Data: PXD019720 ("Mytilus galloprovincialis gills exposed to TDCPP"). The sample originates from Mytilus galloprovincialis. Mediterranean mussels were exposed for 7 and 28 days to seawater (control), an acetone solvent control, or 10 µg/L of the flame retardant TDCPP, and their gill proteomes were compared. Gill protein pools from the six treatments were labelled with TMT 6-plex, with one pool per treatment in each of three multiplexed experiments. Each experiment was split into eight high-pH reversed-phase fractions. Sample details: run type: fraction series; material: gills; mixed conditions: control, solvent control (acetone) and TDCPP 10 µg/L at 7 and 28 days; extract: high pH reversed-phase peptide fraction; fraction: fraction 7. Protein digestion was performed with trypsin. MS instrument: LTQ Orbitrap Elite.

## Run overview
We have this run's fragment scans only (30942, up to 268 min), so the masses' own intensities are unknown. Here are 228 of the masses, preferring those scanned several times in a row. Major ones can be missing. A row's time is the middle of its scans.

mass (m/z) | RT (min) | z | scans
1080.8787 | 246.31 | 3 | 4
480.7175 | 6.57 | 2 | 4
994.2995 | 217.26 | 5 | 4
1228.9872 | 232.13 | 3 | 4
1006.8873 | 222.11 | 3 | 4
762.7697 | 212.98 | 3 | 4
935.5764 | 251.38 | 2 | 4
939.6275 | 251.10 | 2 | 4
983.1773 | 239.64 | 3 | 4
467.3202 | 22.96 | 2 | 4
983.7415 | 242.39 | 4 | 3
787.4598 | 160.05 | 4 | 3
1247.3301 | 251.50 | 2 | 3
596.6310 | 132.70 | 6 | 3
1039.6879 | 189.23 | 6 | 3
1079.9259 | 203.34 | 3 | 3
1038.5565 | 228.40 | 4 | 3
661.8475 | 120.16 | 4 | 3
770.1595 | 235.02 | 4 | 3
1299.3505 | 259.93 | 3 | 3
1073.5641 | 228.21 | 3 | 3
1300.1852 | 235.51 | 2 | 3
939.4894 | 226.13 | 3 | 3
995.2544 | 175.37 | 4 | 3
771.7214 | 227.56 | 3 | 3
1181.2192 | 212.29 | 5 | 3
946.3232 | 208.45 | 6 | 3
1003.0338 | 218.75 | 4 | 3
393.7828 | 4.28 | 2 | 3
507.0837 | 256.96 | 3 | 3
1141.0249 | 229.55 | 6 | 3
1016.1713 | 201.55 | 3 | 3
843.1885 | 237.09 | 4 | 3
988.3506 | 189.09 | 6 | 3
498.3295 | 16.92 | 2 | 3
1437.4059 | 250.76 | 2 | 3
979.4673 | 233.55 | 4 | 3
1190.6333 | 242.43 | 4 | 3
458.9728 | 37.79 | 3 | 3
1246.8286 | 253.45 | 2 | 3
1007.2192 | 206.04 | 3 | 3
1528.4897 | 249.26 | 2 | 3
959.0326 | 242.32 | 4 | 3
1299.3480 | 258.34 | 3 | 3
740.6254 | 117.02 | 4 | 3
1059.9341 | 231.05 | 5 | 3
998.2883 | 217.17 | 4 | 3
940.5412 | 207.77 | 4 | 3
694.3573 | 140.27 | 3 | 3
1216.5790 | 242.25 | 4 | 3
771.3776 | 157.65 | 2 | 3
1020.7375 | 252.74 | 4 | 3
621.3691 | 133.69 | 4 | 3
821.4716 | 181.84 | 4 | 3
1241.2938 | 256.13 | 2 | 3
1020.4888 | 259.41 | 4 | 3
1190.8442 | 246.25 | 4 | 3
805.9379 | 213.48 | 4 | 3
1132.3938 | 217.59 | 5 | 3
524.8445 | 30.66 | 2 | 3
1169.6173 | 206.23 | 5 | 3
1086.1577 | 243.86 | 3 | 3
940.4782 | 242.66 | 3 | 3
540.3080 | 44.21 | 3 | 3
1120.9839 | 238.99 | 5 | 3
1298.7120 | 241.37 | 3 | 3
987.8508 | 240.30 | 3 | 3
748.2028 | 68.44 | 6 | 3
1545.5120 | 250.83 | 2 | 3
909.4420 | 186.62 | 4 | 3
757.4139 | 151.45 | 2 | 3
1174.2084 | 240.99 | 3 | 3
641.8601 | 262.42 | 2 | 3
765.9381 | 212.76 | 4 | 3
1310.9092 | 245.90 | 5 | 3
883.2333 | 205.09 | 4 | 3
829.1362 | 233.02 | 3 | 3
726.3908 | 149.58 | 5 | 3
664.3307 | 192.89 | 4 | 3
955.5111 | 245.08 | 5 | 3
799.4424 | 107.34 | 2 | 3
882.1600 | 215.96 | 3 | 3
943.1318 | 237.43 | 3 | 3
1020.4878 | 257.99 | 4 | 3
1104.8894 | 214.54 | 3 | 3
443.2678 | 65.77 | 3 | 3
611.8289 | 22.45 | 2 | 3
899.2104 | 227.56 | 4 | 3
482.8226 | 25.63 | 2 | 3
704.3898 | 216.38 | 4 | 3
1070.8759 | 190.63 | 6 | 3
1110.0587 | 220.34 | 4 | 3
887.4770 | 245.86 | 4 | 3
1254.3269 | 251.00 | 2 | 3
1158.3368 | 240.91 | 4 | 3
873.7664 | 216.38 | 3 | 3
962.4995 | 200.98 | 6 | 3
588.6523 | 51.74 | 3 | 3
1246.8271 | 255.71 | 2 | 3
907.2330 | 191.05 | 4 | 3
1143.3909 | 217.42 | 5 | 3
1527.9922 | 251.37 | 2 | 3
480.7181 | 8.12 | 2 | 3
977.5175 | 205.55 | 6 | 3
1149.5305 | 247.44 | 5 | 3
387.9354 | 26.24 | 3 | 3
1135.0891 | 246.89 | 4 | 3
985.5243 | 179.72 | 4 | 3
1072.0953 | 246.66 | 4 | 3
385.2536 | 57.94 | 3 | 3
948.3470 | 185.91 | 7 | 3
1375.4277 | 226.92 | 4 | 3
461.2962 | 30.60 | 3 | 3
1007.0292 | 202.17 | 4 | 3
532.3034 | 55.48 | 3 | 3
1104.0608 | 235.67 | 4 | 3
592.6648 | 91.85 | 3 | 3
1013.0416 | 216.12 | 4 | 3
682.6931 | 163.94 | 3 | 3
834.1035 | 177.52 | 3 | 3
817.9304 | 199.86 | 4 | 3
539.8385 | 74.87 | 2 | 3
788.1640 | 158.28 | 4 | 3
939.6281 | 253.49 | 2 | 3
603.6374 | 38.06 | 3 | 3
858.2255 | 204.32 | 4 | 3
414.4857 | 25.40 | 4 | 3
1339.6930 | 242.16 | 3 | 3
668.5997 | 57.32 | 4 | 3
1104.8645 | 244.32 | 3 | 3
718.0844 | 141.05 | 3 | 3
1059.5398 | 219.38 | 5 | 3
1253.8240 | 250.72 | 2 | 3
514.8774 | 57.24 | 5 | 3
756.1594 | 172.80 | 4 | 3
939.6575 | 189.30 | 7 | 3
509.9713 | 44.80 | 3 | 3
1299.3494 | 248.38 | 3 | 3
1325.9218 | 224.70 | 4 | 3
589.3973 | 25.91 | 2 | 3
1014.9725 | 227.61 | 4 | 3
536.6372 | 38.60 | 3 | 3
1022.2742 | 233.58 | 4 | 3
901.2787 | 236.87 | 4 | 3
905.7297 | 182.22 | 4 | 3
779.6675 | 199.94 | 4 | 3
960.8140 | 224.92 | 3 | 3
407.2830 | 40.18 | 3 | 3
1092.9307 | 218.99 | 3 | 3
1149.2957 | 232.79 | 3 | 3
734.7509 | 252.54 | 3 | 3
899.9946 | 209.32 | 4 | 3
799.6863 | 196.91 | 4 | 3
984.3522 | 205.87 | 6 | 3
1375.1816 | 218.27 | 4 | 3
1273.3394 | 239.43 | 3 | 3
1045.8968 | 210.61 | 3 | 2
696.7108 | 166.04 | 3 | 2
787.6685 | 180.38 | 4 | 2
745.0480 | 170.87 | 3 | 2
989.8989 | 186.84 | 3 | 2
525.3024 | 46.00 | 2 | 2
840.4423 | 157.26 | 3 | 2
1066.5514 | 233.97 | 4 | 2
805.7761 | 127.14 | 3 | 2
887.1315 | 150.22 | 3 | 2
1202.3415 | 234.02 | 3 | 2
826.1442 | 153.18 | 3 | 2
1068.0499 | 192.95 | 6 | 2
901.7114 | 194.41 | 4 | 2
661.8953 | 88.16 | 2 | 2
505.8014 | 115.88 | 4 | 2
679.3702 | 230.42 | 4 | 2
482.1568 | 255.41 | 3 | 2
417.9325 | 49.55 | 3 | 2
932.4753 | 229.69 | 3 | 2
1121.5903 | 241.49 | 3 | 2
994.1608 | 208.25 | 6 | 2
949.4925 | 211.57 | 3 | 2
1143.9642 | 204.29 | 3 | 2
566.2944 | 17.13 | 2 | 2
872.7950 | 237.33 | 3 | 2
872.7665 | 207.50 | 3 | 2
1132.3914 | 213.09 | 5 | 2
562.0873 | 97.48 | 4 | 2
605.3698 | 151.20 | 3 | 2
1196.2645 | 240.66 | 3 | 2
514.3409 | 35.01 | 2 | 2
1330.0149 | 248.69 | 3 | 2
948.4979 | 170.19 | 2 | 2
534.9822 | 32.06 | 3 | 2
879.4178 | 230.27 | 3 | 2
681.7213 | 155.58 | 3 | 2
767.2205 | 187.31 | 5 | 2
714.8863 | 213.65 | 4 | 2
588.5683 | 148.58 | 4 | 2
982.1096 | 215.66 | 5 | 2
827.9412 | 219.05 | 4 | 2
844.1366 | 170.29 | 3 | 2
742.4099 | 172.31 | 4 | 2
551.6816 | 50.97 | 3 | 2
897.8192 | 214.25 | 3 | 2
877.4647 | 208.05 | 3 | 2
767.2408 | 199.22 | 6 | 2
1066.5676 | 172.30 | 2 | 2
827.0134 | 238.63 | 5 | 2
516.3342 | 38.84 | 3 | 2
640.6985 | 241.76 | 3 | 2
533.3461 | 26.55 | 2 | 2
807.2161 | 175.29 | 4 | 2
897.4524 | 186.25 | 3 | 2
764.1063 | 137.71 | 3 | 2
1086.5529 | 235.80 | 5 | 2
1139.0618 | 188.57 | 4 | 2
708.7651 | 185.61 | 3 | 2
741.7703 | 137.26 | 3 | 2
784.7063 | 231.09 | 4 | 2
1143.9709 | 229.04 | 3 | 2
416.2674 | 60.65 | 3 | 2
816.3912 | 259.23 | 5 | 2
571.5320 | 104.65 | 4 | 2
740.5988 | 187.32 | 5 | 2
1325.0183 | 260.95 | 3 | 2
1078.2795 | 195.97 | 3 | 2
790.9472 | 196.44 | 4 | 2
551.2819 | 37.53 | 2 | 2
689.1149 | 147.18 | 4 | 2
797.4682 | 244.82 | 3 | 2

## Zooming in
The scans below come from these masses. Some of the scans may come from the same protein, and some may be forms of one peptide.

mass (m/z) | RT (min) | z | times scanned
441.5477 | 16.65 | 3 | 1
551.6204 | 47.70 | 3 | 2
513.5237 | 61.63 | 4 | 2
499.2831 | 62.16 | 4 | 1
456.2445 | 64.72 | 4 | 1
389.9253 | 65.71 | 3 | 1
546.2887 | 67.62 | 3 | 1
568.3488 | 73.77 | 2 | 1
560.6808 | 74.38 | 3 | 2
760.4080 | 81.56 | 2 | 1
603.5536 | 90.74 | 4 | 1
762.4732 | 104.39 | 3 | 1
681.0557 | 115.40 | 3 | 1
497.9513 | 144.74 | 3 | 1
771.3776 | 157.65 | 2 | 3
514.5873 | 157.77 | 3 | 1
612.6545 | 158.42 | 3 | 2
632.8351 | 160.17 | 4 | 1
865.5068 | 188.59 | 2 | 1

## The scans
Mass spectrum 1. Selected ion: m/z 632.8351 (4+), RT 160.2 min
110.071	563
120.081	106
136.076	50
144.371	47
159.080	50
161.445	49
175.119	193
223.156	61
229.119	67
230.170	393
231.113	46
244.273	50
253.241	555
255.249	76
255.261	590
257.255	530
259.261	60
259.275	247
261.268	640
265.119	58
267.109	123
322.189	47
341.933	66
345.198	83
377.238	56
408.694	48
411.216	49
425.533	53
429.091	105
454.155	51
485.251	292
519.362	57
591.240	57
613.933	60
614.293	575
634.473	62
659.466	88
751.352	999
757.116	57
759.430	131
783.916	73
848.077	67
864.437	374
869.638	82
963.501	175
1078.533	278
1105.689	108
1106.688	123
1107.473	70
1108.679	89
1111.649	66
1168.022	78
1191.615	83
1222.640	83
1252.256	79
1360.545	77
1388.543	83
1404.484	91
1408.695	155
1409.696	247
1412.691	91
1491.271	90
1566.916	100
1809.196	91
Peak identities:
  110.071 imm(H)
  120.081 imm(F)
  136.076 imm(Y)
  175.119 y1
  230.170 whole tag
  322.189 y2
  345.198 b1
  485.251 y3
  614.293 y4
  751.352 y5
  864.437 y6
  963.501 y7
  1078.533 y8
  1191.615 y9
Ranked matches:
#1 (+229.16)-DYGK(+229.16)ESQALDVLHEYFR (0.99)
Source protein: 40S ribosomal protein S12 (MGAL_10B089886, A0A8B6D961)

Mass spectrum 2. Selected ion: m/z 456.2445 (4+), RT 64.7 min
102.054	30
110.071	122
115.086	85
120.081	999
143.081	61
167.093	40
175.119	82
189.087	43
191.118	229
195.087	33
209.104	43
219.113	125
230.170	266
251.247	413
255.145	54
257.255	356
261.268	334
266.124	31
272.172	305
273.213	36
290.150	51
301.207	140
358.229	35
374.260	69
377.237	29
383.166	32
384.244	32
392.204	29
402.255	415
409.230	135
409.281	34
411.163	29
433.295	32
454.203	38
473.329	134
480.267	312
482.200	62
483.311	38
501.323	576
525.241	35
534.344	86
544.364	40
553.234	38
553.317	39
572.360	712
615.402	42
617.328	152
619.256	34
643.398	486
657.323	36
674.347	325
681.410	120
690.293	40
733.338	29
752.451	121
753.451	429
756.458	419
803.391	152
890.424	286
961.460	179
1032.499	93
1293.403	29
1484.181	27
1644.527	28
Peak identities:
  102.054 imm(E)
  110.071 imm(H)
  115.086 int(AA-CO)
  120.081 imm(F)
  143.081 int(AA)
  167.093 int(GH-CO)
  175.119 y1
  191.118 int(AF-CO)
  195.087 int(GH)
  209.104 int(HA)
  219.113 int(AF)
  230.170 whole tag
  255.145 y2-NH3
  266.124 int(GHA)
  272.172 y2
  273.213 a1
  290.150 int(AAF)
  301.207 b1
  374.260 a2
  384.244 b2-H2O
  392.204 y3-NH3
  402.255 b2
  409.230 y3
  411.163 int(SEGH)
  473.329 a3
  480.267 y4
  483.311 b3-H2O
  501.323 b3
  544.364 a4
  572.360 b4
  615.402 a5
  617.328 y5
  643.398 b5
  657.323 y6-NH3
  674.347 y6
  803.391 y7
  890.424 y8
  961.460 y9
  1032.499 y10
Ranked matches:
#1 (+229.16)-ATVAAFAASEGHAHPR (0.99)
Source protein: Protein lin-7 homolog (MGAL_10B090733, A0A8B6GKF6)

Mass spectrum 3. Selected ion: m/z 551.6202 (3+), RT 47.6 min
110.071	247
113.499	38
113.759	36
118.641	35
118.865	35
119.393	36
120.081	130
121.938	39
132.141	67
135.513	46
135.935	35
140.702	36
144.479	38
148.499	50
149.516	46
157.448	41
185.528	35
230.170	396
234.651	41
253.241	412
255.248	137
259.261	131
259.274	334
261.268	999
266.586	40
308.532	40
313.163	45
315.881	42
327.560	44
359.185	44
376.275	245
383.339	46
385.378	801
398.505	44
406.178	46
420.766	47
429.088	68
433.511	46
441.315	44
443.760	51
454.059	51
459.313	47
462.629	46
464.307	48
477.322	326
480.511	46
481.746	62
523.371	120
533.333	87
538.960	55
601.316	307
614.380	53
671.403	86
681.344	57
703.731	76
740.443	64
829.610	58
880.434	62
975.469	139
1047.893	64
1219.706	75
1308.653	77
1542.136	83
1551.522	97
Peak identities:
  110.071 imm(H)
  120.081 imm(F)
  230.170 whole tag
  376.275 y1
  459.313 y2-H2O
  477.322 y2
  601.316 b4
  614.380 y3
  671.403 y4
  975.469 b8-CH4SO
Ranked matches:
#1 (+229.16)-AQGDFSM(+15.99)GHTK(+229.16) (0.99)
Source protein: Heterogeneous nuclear ribonucleoprotein R (MGAL_10B033442, A0A8B6EPK5)

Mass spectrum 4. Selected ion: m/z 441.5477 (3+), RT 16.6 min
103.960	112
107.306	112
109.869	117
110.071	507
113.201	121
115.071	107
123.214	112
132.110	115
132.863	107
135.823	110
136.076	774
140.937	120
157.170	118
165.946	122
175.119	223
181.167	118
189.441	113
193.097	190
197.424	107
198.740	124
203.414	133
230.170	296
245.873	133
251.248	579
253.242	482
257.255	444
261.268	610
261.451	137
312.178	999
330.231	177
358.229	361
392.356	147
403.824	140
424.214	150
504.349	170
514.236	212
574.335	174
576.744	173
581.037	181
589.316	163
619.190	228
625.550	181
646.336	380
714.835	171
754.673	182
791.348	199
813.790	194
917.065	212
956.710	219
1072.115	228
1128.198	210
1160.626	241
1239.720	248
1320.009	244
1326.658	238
Peak identities:
  110.071 imm(H)
  136.076 imm(Y)
  175.119 y1
  230.170 whole tag
  312.178 y2
  330.231 a1
  358.229 b1
  514.236 y4
  589.316 b4
  646.336 b5
  791.348 y7
Ranked matches:
#1 (+229.16)-QSSGGYSDHR (0.99)
Source protein: Prominin 1 (MGAL_10B018704, A0A8B6E6V6)

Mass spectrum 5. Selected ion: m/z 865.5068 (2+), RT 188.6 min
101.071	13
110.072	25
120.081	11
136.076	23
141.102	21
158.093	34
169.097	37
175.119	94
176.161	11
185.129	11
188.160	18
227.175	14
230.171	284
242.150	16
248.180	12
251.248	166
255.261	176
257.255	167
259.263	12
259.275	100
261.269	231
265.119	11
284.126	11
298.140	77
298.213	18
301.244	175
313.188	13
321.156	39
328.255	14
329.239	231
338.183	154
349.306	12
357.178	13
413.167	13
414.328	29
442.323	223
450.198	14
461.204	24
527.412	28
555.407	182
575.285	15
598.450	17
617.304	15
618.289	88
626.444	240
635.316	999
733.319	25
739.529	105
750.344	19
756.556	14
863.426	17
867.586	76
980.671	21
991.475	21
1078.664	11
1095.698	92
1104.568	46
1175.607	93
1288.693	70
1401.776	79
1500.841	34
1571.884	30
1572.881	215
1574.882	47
Peak identities:
  101.071 imm(Q)
  136.076 imm(Y)
  141.102 int(PA-CO)
  158.093 y1-NH3
  169.097 int(PA)
  175.119 y1
  185.129 int(LA)
  227.175 int(LL)
  230.171 whole tag
  242.150 int(LQ)
  284.126 int(DPA)
  298.140 int(PAE)
  298.213 int(LLA)
  301.244 a1
  313.188 int(ALQ)
  321.156 y2-NH3
  329.239 b1
  338.183 y2
  357.178 int(QLD)
  413.167 int(DPAE)
  414.328 a2
  442.323 b2
  450.198 y3-NH3
  461.204 int(PAEY)
  527.412 a3
  555.407 b3
  598.450 a4
  617.304 y5-H2O
  618.289 y5-NH3
  626.444 b4
  635.316 y5
  733.319 y6-NH3
  739.529 b5
  750.344 y6
  863.426 y7
  867.586 b6
  980.671 b7
  1078.664 b8-NH3
  1095.698 b8
  1104.568 y9
  1175.607 y10
  1288.693 y11
  1401.776 y12
Ranked matches:
#1 (+229.16)-VLLALQLDPAEYR (0.99)
Source protein: Myosin heavy chain (MHC, Q9U0S7)

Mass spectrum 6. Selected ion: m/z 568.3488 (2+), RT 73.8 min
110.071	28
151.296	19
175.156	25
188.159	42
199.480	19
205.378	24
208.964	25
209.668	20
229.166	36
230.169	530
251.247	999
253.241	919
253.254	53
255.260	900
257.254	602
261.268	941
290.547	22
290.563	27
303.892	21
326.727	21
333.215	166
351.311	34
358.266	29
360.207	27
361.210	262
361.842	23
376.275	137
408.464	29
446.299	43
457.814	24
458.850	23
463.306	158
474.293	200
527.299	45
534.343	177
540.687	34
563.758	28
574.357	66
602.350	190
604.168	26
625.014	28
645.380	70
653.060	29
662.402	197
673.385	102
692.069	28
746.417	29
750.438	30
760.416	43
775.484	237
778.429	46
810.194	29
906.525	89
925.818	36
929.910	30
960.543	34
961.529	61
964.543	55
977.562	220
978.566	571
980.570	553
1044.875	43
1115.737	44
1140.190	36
Peak identities: -
Ranked matches: no confident match

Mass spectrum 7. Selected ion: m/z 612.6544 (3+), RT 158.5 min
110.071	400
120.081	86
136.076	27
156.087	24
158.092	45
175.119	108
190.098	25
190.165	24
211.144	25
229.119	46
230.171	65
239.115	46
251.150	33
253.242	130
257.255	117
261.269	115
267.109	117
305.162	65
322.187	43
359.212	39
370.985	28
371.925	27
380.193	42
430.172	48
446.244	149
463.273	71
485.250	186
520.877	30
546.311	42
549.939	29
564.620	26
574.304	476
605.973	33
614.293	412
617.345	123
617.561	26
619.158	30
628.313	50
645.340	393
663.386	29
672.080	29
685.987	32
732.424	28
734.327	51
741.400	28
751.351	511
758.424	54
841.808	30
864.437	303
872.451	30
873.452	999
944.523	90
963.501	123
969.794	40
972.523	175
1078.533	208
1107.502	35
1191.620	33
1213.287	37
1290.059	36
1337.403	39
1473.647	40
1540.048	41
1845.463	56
Against scan 1, this peptide measures about 692.37 Da lighter. Recurring here: that scan's y2, y3, y4, y5, y6, y7, y8 and y9.
Peak identities:
  110.071 imm(H)
  120.081 imm(F)
  136.076 imm(Y)
  158.092 y1-NH3
  175.119 y1
  229.119 int(LD)
  230.171 whole tag
  239.115 int(HE-CO)
  251.150 int(LH)
  267.109 int(HE)
  305.162 y2-NH3
  322.187 y2
  359.212 b1
  380.193 int(LHE)
  430.172 int(HEY)
  446.244 b2
  485.250 y3
  546.311 a3
  574.304 b3
  614.293 y4
  617.345 a4
  628.313 b4-NH3
  645.340 b4
  734.327 y5-NH3
  741.400 b5-NH3
  751.351 y5
  758.424 b5
  864.437 y6
  873.452 b6
  944.523 a7
  963.501 y7
  972.523 b7
  1078.533 y8
  1191.620 y9
Ranked matches:
#1 (+229.16)-ESQALDVLHEYFR (0.99)
Source protein: 40S ribosomal protein S12 (MGAL_10B089886, A0A8B6D961)

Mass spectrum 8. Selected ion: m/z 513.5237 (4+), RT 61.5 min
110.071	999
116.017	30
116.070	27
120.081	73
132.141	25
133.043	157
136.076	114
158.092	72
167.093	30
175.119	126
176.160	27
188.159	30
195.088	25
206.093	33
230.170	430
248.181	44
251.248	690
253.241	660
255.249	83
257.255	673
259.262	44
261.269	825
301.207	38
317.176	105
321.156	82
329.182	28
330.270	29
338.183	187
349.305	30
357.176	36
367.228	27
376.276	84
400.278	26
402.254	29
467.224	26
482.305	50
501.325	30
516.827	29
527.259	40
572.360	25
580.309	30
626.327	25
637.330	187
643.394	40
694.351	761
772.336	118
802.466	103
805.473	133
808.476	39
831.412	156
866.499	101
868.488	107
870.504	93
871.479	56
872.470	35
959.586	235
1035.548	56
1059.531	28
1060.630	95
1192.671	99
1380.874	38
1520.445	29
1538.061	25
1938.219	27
Peak identities:
  110.071 imm(H)
  133.043 imm(C(cam))
  136.076 imm(Y)
  158.092 y1-NH3
  175.119 y1
  230.170 whole tag
  321.156 y2-NH3
  338.183 y2
  357.176 int(GGLE)
  467.224 y3
  580.309 y4
  626.327 b13+++
  637.330 y5
  694.351 y6
  831.412 y7
  959.586 b5
  1060.630 b6
Ranked matches:
#1 (+229.16)-K(+229.16)ISGDTC(+57.02)HGGLEYR (0.99)
Source protein: Sortilin-related receptor (MGAL_10B015520, A0A8B6DU92)

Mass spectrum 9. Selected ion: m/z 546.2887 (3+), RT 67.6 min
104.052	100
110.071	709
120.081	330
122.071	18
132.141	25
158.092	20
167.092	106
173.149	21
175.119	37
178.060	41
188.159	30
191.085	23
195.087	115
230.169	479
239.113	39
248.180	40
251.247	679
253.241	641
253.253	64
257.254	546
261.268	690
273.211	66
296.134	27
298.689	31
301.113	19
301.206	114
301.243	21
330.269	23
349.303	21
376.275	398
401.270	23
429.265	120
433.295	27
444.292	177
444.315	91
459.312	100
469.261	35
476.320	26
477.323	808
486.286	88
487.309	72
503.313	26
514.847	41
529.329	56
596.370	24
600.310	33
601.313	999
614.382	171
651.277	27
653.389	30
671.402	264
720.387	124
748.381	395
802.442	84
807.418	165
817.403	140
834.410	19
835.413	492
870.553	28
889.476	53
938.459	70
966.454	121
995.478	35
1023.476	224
Against scan 3, the neutral mass is about 15.99 Da lighter. Recurring here: scan 3's b4, y1, y2, y3 and y4.
Peak identities:
  104.052 imm(M)
  110.071 imm(H)
  120.081 imm(F)
  167.092 int(GH-CO)
  195.087 int(GH)
  230.169 whole tag
  239.113 int(HT)
  273.211 a1
  296.134 int(GHT)
  298.689 y3-H2O++
  301.113 int(QGD)
  301.206 b1
  376.275 y1
  401.270 a2
  429.265 b2
  459.312 y2-H2O
  469.261 b3-NH3
  477.323 y2
  486.286 b3
  596.370 y3-H2O
  601.313 b4
  614.382 y3
  653.389 y4-H2O
  671.402 y4
  720.387 a5
  748.381 b5
  802.442 y5
  807.418 a6
  817.403 b6-H2O
  835.413 b6
  889.476 y6
  938.459 a7
  966.454 b7
  995.478 a8
  1023.476 b8
Ranked matches:
#1 (+229.16)-AQGDFSMGHTK(+229.16) (0.99)
Source protein: Heterogeneous nuclear ribonucleoprotein R (MGAL_10B033442, A0A8B6EPK5)

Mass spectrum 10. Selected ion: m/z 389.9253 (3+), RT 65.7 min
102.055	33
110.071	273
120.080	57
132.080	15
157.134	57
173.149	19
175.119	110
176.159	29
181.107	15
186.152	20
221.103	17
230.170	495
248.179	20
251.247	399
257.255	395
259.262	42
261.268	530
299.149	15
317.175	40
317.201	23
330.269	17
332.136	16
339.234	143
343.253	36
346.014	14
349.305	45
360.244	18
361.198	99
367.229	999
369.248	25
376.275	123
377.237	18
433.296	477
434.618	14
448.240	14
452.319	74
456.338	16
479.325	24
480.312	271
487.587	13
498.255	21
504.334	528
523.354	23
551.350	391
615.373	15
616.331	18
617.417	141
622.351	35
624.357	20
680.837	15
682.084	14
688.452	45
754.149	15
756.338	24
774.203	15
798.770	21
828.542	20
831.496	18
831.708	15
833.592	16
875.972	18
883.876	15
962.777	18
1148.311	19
Peak identities:
  110.071 imm(H)
  230.170 whole tag
  339.234 a1
  367.229 b1
  369.248 int(IALA)
  376.275 y1
  433.296 y2
  452.319 a2
  480.312 b2
  504.334 y3
  523.354 a3
  551.350 b3
  617.417 y4
  688.452 y5
Ranked matches:
#1 (+229.16)-HIALAGK(+229.16) (0.99)
Source protein: non-specific serine/threonine protein kinase (MGAL_10B014120, A0A8B6FHR9)

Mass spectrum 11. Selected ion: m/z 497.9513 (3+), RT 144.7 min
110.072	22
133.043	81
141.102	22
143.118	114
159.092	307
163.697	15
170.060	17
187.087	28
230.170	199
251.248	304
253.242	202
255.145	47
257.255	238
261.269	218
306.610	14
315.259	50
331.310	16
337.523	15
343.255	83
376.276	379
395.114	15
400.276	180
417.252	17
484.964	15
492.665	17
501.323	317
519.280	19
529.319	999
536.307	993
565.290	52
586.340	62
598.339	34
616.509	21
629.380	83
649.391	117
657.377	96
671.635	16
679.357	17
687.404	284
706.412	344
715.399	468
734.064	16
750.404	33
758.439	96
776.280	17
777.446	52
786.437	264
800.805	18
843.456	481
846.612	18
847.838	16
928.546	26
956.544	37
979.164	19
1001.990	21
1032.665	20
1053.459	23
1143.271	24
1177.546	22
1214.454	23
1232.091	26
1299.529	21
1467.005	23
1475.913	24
Peak identities:
  133.043 imm(C(cam))
  159.092 imm(W)
  230.170 whole tag
  315.259 a1
  343.255 b1
  376.276 y1
  400.276 b2
  501.323 a3
  519.280 y2-NH3
  529.319 b3
  536.307 y2
  649.391 y3
  687.404 a4
  706.412 y4
  715.399 b4
  758.439 a5
  777.446 y5
  786.437 b5
  843.456 b6
  928.546 a7
  956.544 b7
Ranked matches:
#1 (+229.16)-LGEWAGLC(+57.02)K(+229.16) (0.99)
Source protein: 40S ribosomal protein S12 (MGAL_10B089886, A0A8B6D961)

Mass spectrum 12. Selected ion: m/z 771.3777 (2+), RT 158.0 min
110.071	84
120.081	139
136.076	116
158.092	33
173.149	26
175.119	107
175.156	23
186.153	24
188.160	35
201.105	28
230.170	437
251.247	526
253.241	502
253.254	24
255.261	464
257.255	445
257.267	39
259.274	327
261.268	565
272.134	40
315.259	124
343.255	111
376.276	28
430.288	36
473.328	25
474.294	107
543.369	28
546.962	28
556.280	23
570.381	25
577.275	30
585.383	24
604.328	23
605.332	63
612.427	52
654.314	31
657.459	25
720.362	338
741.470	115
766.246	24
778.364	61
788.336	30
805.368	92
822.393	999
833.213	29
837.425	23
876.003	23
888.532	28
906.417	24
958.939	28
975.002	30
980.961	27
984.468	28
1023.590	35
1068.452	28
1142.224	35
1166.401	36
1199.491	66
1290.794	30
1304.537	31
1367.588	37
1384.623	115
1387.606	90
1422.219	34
Peak identities:
  120.081 imm(F)
  158.092 y1-NH3
  175.119 y1
  230.170 whole tag
  272.134 y2-NH3
  315.259 a1
  343.255 b1
  474.294 b2
  577.275 y5-NH3
  605.332 b3
  720.362 b4
  805.368 y7-NH3
  822.393 y7
  1068.452 y9
  1199.491 y10
Ranked matches:
#1 (+229.16)-LMMDPMTGFNR (0.99)
Source protein: Heterogeneous nuclear ribonucleoprotein R (MGAL_10B033442, A0A8B6EPK5)

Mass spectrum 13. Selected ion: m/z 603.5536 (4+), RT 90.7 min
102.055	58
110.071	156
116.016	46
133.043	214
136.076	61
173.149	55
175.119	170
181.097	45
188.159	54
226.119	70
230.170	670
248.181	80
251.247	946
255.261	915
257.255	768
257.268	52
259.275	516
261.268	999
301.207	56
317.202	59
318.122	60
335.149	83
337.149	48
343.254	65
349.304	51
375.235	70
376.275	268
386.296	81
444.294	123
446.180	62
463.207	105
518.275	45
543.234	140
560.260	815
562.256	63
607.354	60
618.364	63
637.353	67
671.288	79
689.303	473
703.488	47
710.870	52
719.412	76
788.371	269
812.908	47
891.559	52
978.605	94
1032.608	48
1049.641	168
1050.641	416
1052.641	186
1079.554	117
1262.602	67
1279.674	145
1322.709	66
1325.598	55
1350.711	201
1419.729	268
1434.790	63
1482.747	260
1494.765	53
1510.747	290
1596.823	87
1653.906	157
Peak identities:
  102.055 imm(E)
  110.071 imm(H)
  133.043 imm(C(cam))
  175.119 y1
  230.170 whole tag
  301.207 b1
  318.122 y2-NH3
  335.149 y2
  386.296 a2
  446.180 y3-NH3
  463.207 y3
  543.234 y4-NH3
  560.260 y4
  671.288 y5-H2O
  689.303 y5
  788.371 y6
  1079.554 b7
  1279.674 b9
  1322.709 a10
  1350.711 b10
  1482.747 a11
  1510.747 b11
Ranked matches:
#1 (+229.16)-AIC(+57.02)RPHDLSAC(+57.02)LVEPQC(+57.02)R (0.99)
Source protein: Uncharacterized protein (MGAL_10B054671, A0A8B6E647)

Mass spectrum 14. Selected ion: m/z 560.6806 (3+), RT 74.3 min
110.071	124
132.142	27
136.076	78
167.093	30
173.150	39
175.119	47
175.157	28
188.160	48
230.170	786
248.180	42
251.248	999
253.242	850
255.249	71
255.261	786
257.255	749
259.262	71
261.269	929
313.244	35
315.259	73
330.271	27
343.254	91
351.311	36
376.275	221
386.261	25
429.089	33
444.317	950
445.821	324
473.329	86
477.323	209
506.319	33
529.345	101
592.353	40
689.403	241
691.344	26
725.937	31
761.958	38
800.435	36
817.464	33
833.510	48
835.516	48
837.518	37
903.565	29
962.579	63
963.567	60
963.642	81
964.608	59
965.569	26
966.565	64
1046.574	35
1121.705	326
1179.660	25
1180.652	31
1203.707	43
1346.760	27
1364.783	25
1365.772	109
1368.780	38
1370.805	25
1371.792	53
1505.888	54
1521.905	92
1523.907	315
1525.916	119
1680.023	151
Peak identities:
  136.076 imm(Y)
  230.170 whole tag
  315.259 a1
  343.254 b1
  376.275 y1
  477.323 y2
  506.319 b2
  592.353 y3
  689.403 y4
  800.435 y5-NH3
  817.464 y5
  1203.707 b6
  1680.023 parent
Ranked matches:
#1 (+229.16)-LYK(+229.16)QPDTK(+229.16) (0.90)
Source protein: Doublecortin domain-containing protein (MGAL_10B034924, A0A8B6HHC7)

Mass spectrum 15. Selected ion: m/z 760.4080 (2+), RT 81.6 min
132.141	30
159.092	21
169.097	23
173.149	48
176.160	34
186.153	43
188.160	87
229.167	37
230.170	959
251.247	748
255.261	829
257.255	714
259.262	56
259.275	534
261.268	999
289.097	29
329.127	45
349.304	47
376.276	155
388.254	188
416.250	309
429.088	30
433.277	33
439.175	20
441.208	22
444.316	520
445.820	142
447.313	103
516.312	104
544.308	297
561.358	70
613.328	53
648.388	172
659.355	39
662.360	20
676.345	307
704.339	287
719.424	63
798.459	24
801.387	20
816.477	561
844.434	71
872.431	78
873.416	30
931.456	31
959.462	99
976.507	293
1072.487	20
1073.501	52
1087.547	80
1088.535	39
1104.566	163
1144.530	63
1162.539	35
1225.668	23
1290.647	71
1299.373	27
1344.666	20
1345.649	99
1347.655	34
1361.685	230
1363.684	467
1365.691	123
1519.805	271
Peak identities:
  159.092 imm(W)
  230.170 whole tag
  329.127 int(C(+57.02)PA)
  376.276 y1
  388.254 a1
  416.250 b1
  441.208 int(PASNA)
  447.313 y2
  516.312 a2
  544.308 b2
  561.358 y3
  648.388 y4
  676.345 a3
  704.339 b3
  719.424 y5
  801.387 b4
  816.477 y6
  844.434 a5
  872.431 b5
  959.462 b6
  976.507 y7
  1073.501 b7
  1087.547 y8-NH3
  1104.566 y8
  1144.530 b8
  1519.805 parent
Ranked matches:
#1 (+229.16)-WQC(+57.02)PASNAK(+229.16) (0.99)
Source protein: Uncharacterized protein (MGAL_10B054671, A0A8B6E647)

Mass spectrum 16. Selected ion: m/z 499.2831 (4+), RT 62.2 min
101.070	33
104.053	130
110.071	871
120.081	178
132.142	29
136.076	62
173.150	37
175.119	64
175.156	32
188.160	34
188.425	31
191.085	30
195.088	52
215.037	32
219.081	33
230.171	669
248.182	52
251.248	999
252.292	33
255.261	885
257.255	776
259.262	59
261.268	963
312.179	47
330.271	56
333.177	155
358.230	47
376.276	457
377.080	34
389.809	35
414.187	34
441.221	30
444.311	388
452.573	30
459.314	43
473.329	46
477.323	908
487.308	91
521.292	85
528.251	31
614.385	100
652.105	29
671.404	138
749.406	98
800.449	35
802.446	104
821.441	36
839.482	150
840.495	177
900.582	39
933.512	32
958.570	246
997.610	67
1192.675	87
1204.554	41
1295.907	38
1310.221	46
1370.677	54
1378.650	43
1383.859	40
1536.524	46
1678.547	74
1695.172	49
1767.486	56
Relative to scan 9, the neutral mass is about 357.26 Da heavier. Recurring here: that scan's y1, y2, y3, y4 and y5. Shifted by that mass: scan 9's b4 to 958.570 (b5 here), b6 to 1192.675 (b7 here).
Peak identities:
  101.070 imm(Q)
  104.053 imm(M)
  110.071 imm(H)
  120.081 imm(F)
  230.171 whole tag
  376.276 y1
  459.314 y2-H2O
  477.323 y2
  614.385 y3
  671.404 y4
  802.446 y5
  958.570 b5
  1192.675 b7
Ranked matches:
#1 (+229.16)-K(+229.16)AQGDFSMGHTK(+229.16) (0.99)
Source protein: Heterogeneous nuclear ribonucleoprotein R (MGAL_10B033442, A0A8B6EPK5)

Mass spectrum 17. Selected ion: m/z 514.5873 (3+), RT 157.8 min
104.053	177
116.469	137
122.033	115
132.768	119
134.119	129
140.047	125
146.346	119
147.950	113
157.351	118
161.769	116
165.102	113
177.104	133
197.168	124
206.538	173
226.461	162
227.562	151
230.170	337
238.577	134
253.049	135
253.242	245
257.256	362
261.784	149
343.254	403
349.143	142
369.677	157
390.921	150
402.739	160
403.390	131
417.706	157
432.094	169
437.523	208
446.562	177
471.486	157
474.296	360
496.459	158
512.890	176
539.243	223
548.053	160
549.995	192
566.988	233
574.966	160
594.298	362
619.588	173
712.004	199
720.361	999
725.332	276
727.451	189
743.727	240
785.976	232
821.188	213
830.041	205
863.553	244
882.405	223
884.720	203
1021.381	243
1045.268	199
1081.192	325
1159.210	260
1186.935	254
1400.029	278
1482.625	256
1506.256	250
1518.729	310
The same neutral mass as scan 12, in a different charge state and at about the same time. Recurring here: that scan's b1, b2 and b4.
Peak identities:
  104.053 imm(M)
  230.170 whole tag
  343.254 b1
  474.296 b2
  594.298 y5
  720.361 b4
  725.332 y6
Ranked matches:
#1 (+229.16)-LMMDPMTGFNR (0.99)
Source protein: Heterogeneous nuclear ribonucleoprotein R (MGAL_10B033442, A0A8B6EPK5)

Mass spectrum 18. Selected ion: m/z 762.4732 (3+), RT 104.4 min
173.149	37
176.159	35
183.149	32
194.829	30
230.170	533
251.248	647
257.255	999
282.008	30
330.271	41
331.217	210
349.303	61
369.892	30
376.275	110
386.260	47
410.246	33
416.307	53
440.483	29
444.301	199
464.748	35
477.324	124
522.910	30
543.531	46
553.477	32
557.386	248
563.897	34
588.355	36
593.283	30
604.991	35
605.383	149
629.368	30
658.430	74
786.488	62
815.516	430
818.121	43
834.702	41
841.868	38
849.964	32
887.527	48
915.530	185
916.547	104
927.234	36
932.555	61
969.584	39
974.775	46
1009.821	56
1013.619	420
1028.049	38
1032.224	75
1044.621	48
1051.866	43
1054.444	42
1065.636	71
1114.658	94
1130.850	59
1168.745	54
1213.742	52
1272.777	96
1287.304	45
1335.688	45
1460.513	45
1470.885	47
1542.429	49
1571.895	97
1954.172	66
Peak identities:
  230.170 whole tag
  331.217 b1
  376.275 y1
  416.307 a2
  444.301 b2
  477.324 y2
  557.386 b3
  588.355 y3-NH3
  605.383 y3
  658.430 b4
  786.488 b5
  815.516 y5
  915.530 b6
  969.584 y13-NH3++
  1013.619 y7
  1272.777 b7
  1470.885 b9
Ranked matches:
#1 (+229.16)-TIITQEK(+229.16)PTPIQTK(+229.16) (0.99)
Source protein: EF-hand domain-containing protein (MGAL_10B052765, A0A8B6EQ50)

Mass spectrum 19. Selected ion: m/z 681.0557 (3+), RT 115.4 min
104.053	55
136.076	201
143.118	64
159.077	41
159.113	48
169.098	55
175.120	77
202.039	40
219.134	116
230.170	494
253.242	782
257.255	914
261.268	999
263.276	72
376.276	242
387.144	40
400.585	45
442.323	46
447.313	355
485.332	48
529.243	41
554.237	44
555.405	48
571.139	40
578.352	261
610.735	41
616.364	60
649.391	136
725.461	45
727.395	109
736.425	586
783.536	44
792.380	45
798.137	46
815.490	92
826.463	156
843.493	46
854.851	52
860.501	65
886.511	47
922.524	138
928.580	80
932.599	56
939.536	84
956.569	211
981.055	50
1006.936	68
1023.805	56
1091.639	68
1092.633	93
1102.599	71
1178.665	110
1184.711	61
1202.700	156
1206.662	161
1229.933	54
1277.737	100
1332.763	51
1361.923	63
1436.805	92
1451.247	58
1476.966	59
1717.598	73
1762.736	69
Peak identities:
  104.053 imm(M)
  136.076 imm(Y)
  230.170 whole tag
  376.276 y1
  447.313 y2
  578.352 y3
  616.364 b3
  649.391 y4
  727.395 b4-NH3
  736.425 y5
  815.490 a5
  826.463 b5-NH3
  843.493 b5
  922.524 y7
  928.580 a6
  939.536 b6-NH3
  956.569 b6
  1102.599 b7-NH3
  1206.662 b8
Ranked matches:
#1 (+229.16)-TREQVLYSVSAMAK(+229.16) (0.99)
Source protein: Myosin heavy chain (MHC, Q9U0S7)

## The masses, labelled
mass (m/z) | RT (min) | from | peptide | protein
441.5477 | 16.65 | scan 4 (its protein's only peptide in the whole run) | (+229.16)-QSSGGYSDHR | Prominin 1 (A0A8B6E6V6) (rests on one peptide)
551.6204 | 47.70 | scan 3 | (+229.16)-AQGDFSM(+15.99)GHTK(+229.16) | Heterogeneous nuclear ribonucleoprotein R (A0A8B6EPK5)
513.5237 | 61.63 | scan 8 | (+229.16)-K(+229.16)ISGDTC(+57.02)HGGLEYR | Sortilin-related receptor (A0A8B6DU92)
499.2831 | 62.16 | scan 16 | (+229.16)-K(+229.16)AQGDFSMGHTK(+229.16) | Heterogeneous nuclear ribonucleoprotein R (A0A8B6EPK5)
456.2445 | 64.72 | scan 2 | (+229.16)-ATVAAFAASEGHAHPR | Protein lin-7 homolog (A0A8B6GKF6)
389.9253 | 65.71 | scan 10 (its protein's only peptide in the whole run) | (+229.16)-HIALAGK(+229.16) | non-specific serine/threonine protein kinase (A0A8B6FHR9) (rests on one peptide)
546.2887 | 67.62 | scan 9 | (+229.16)-AQGDFSMGHTK(+229.16) | Heterogeneous nuclear ribonucleoprotein R (A0A8B6EPK5)
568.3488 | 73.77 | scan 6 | unlabelled | -
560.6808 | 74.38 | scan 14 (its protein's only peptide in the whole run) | (+229.16)-LYK(+229.16)QPDTK(+229.16) | Doublecortin domain-containing protein (A0A8B6HHC7) (rests on one peptide)
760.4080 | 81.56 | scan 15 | (+229.16)-WQC(+57.02)PASNAK(+229.16) | Uncharacterized protein (A0A8B6E647)
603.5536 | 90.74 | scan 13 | (+229.16)-AIC(+57.02)RPHDLSAC(+57.02)LVEPQC(+57.02)R | Uncharacterized protein (A0A8B6E647)
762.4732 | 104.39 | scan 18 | (+229.16)-TIITQEK(+229.16)PTPIQTK(+229.16) | EF-hand domain-containing protein (A0A8B6EQ50)
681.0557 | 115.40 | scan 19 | (+229.16)-TREQVLYSVSAMAK(+229.16) | MHC
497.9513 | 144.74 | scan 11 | (+229.16)-LGEWAGLC(+57.02)K(+229.16) | 40S ribosomal protein S12 (A0A8B6D961)
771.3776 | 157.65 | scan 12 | (+229.16)-LMMDPMTGFNR | Heterogeneous nuclear ribonucleoprotein R (A0A8B6EPK5)
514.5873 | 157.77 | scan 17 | (+229.16)-LMMDPMTGFNR | Heterogeneous nuclear ribonucleoprotein R (A0A8B6EPK5)
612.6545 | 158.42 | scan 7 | (+229.16)-ESQALDVLHEYFR | 40S ribosomal protein S12 (A0A8B6D961)
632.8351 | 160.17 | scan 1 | (+229.16)-DYGK(+229.16)ESQALDVLHEYFR | 40S ribosomal protein S12 (A0A8B6D961)
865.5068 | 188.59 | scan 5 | (+229.16)-VLLALQLDPAEYR | MHC

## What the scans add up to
- Scans 1, 7 and 11: 3 peptides of 40S ribosomal protein S12 (MGAL_10B089886, A0A8B6D961). These scans cover residues 91-99 and 119-135 of its 138 residues.
- Scans 3, 9, 12, 16 and 17: 3 peptides of Heterogeneous nuclear ribonucleoprotein R (MGAL_10B033442, A0A8B6EPK5). These scans cover residues 188-198 and 552-563 of its 605 residues.
- Scans 5 and 19: 2 peptides of Myosin heavy chain (MHC, Q9U0S7). These scans cover residues 183-196 and 509-521 of its 1705 residues.
- Scans 13 and 15: 2 peptides of Uncharacterized protein (MGAL_10B054671, A0A8B6E647). These scans cover residues 158-166 and 858-875 of its 2322 residues.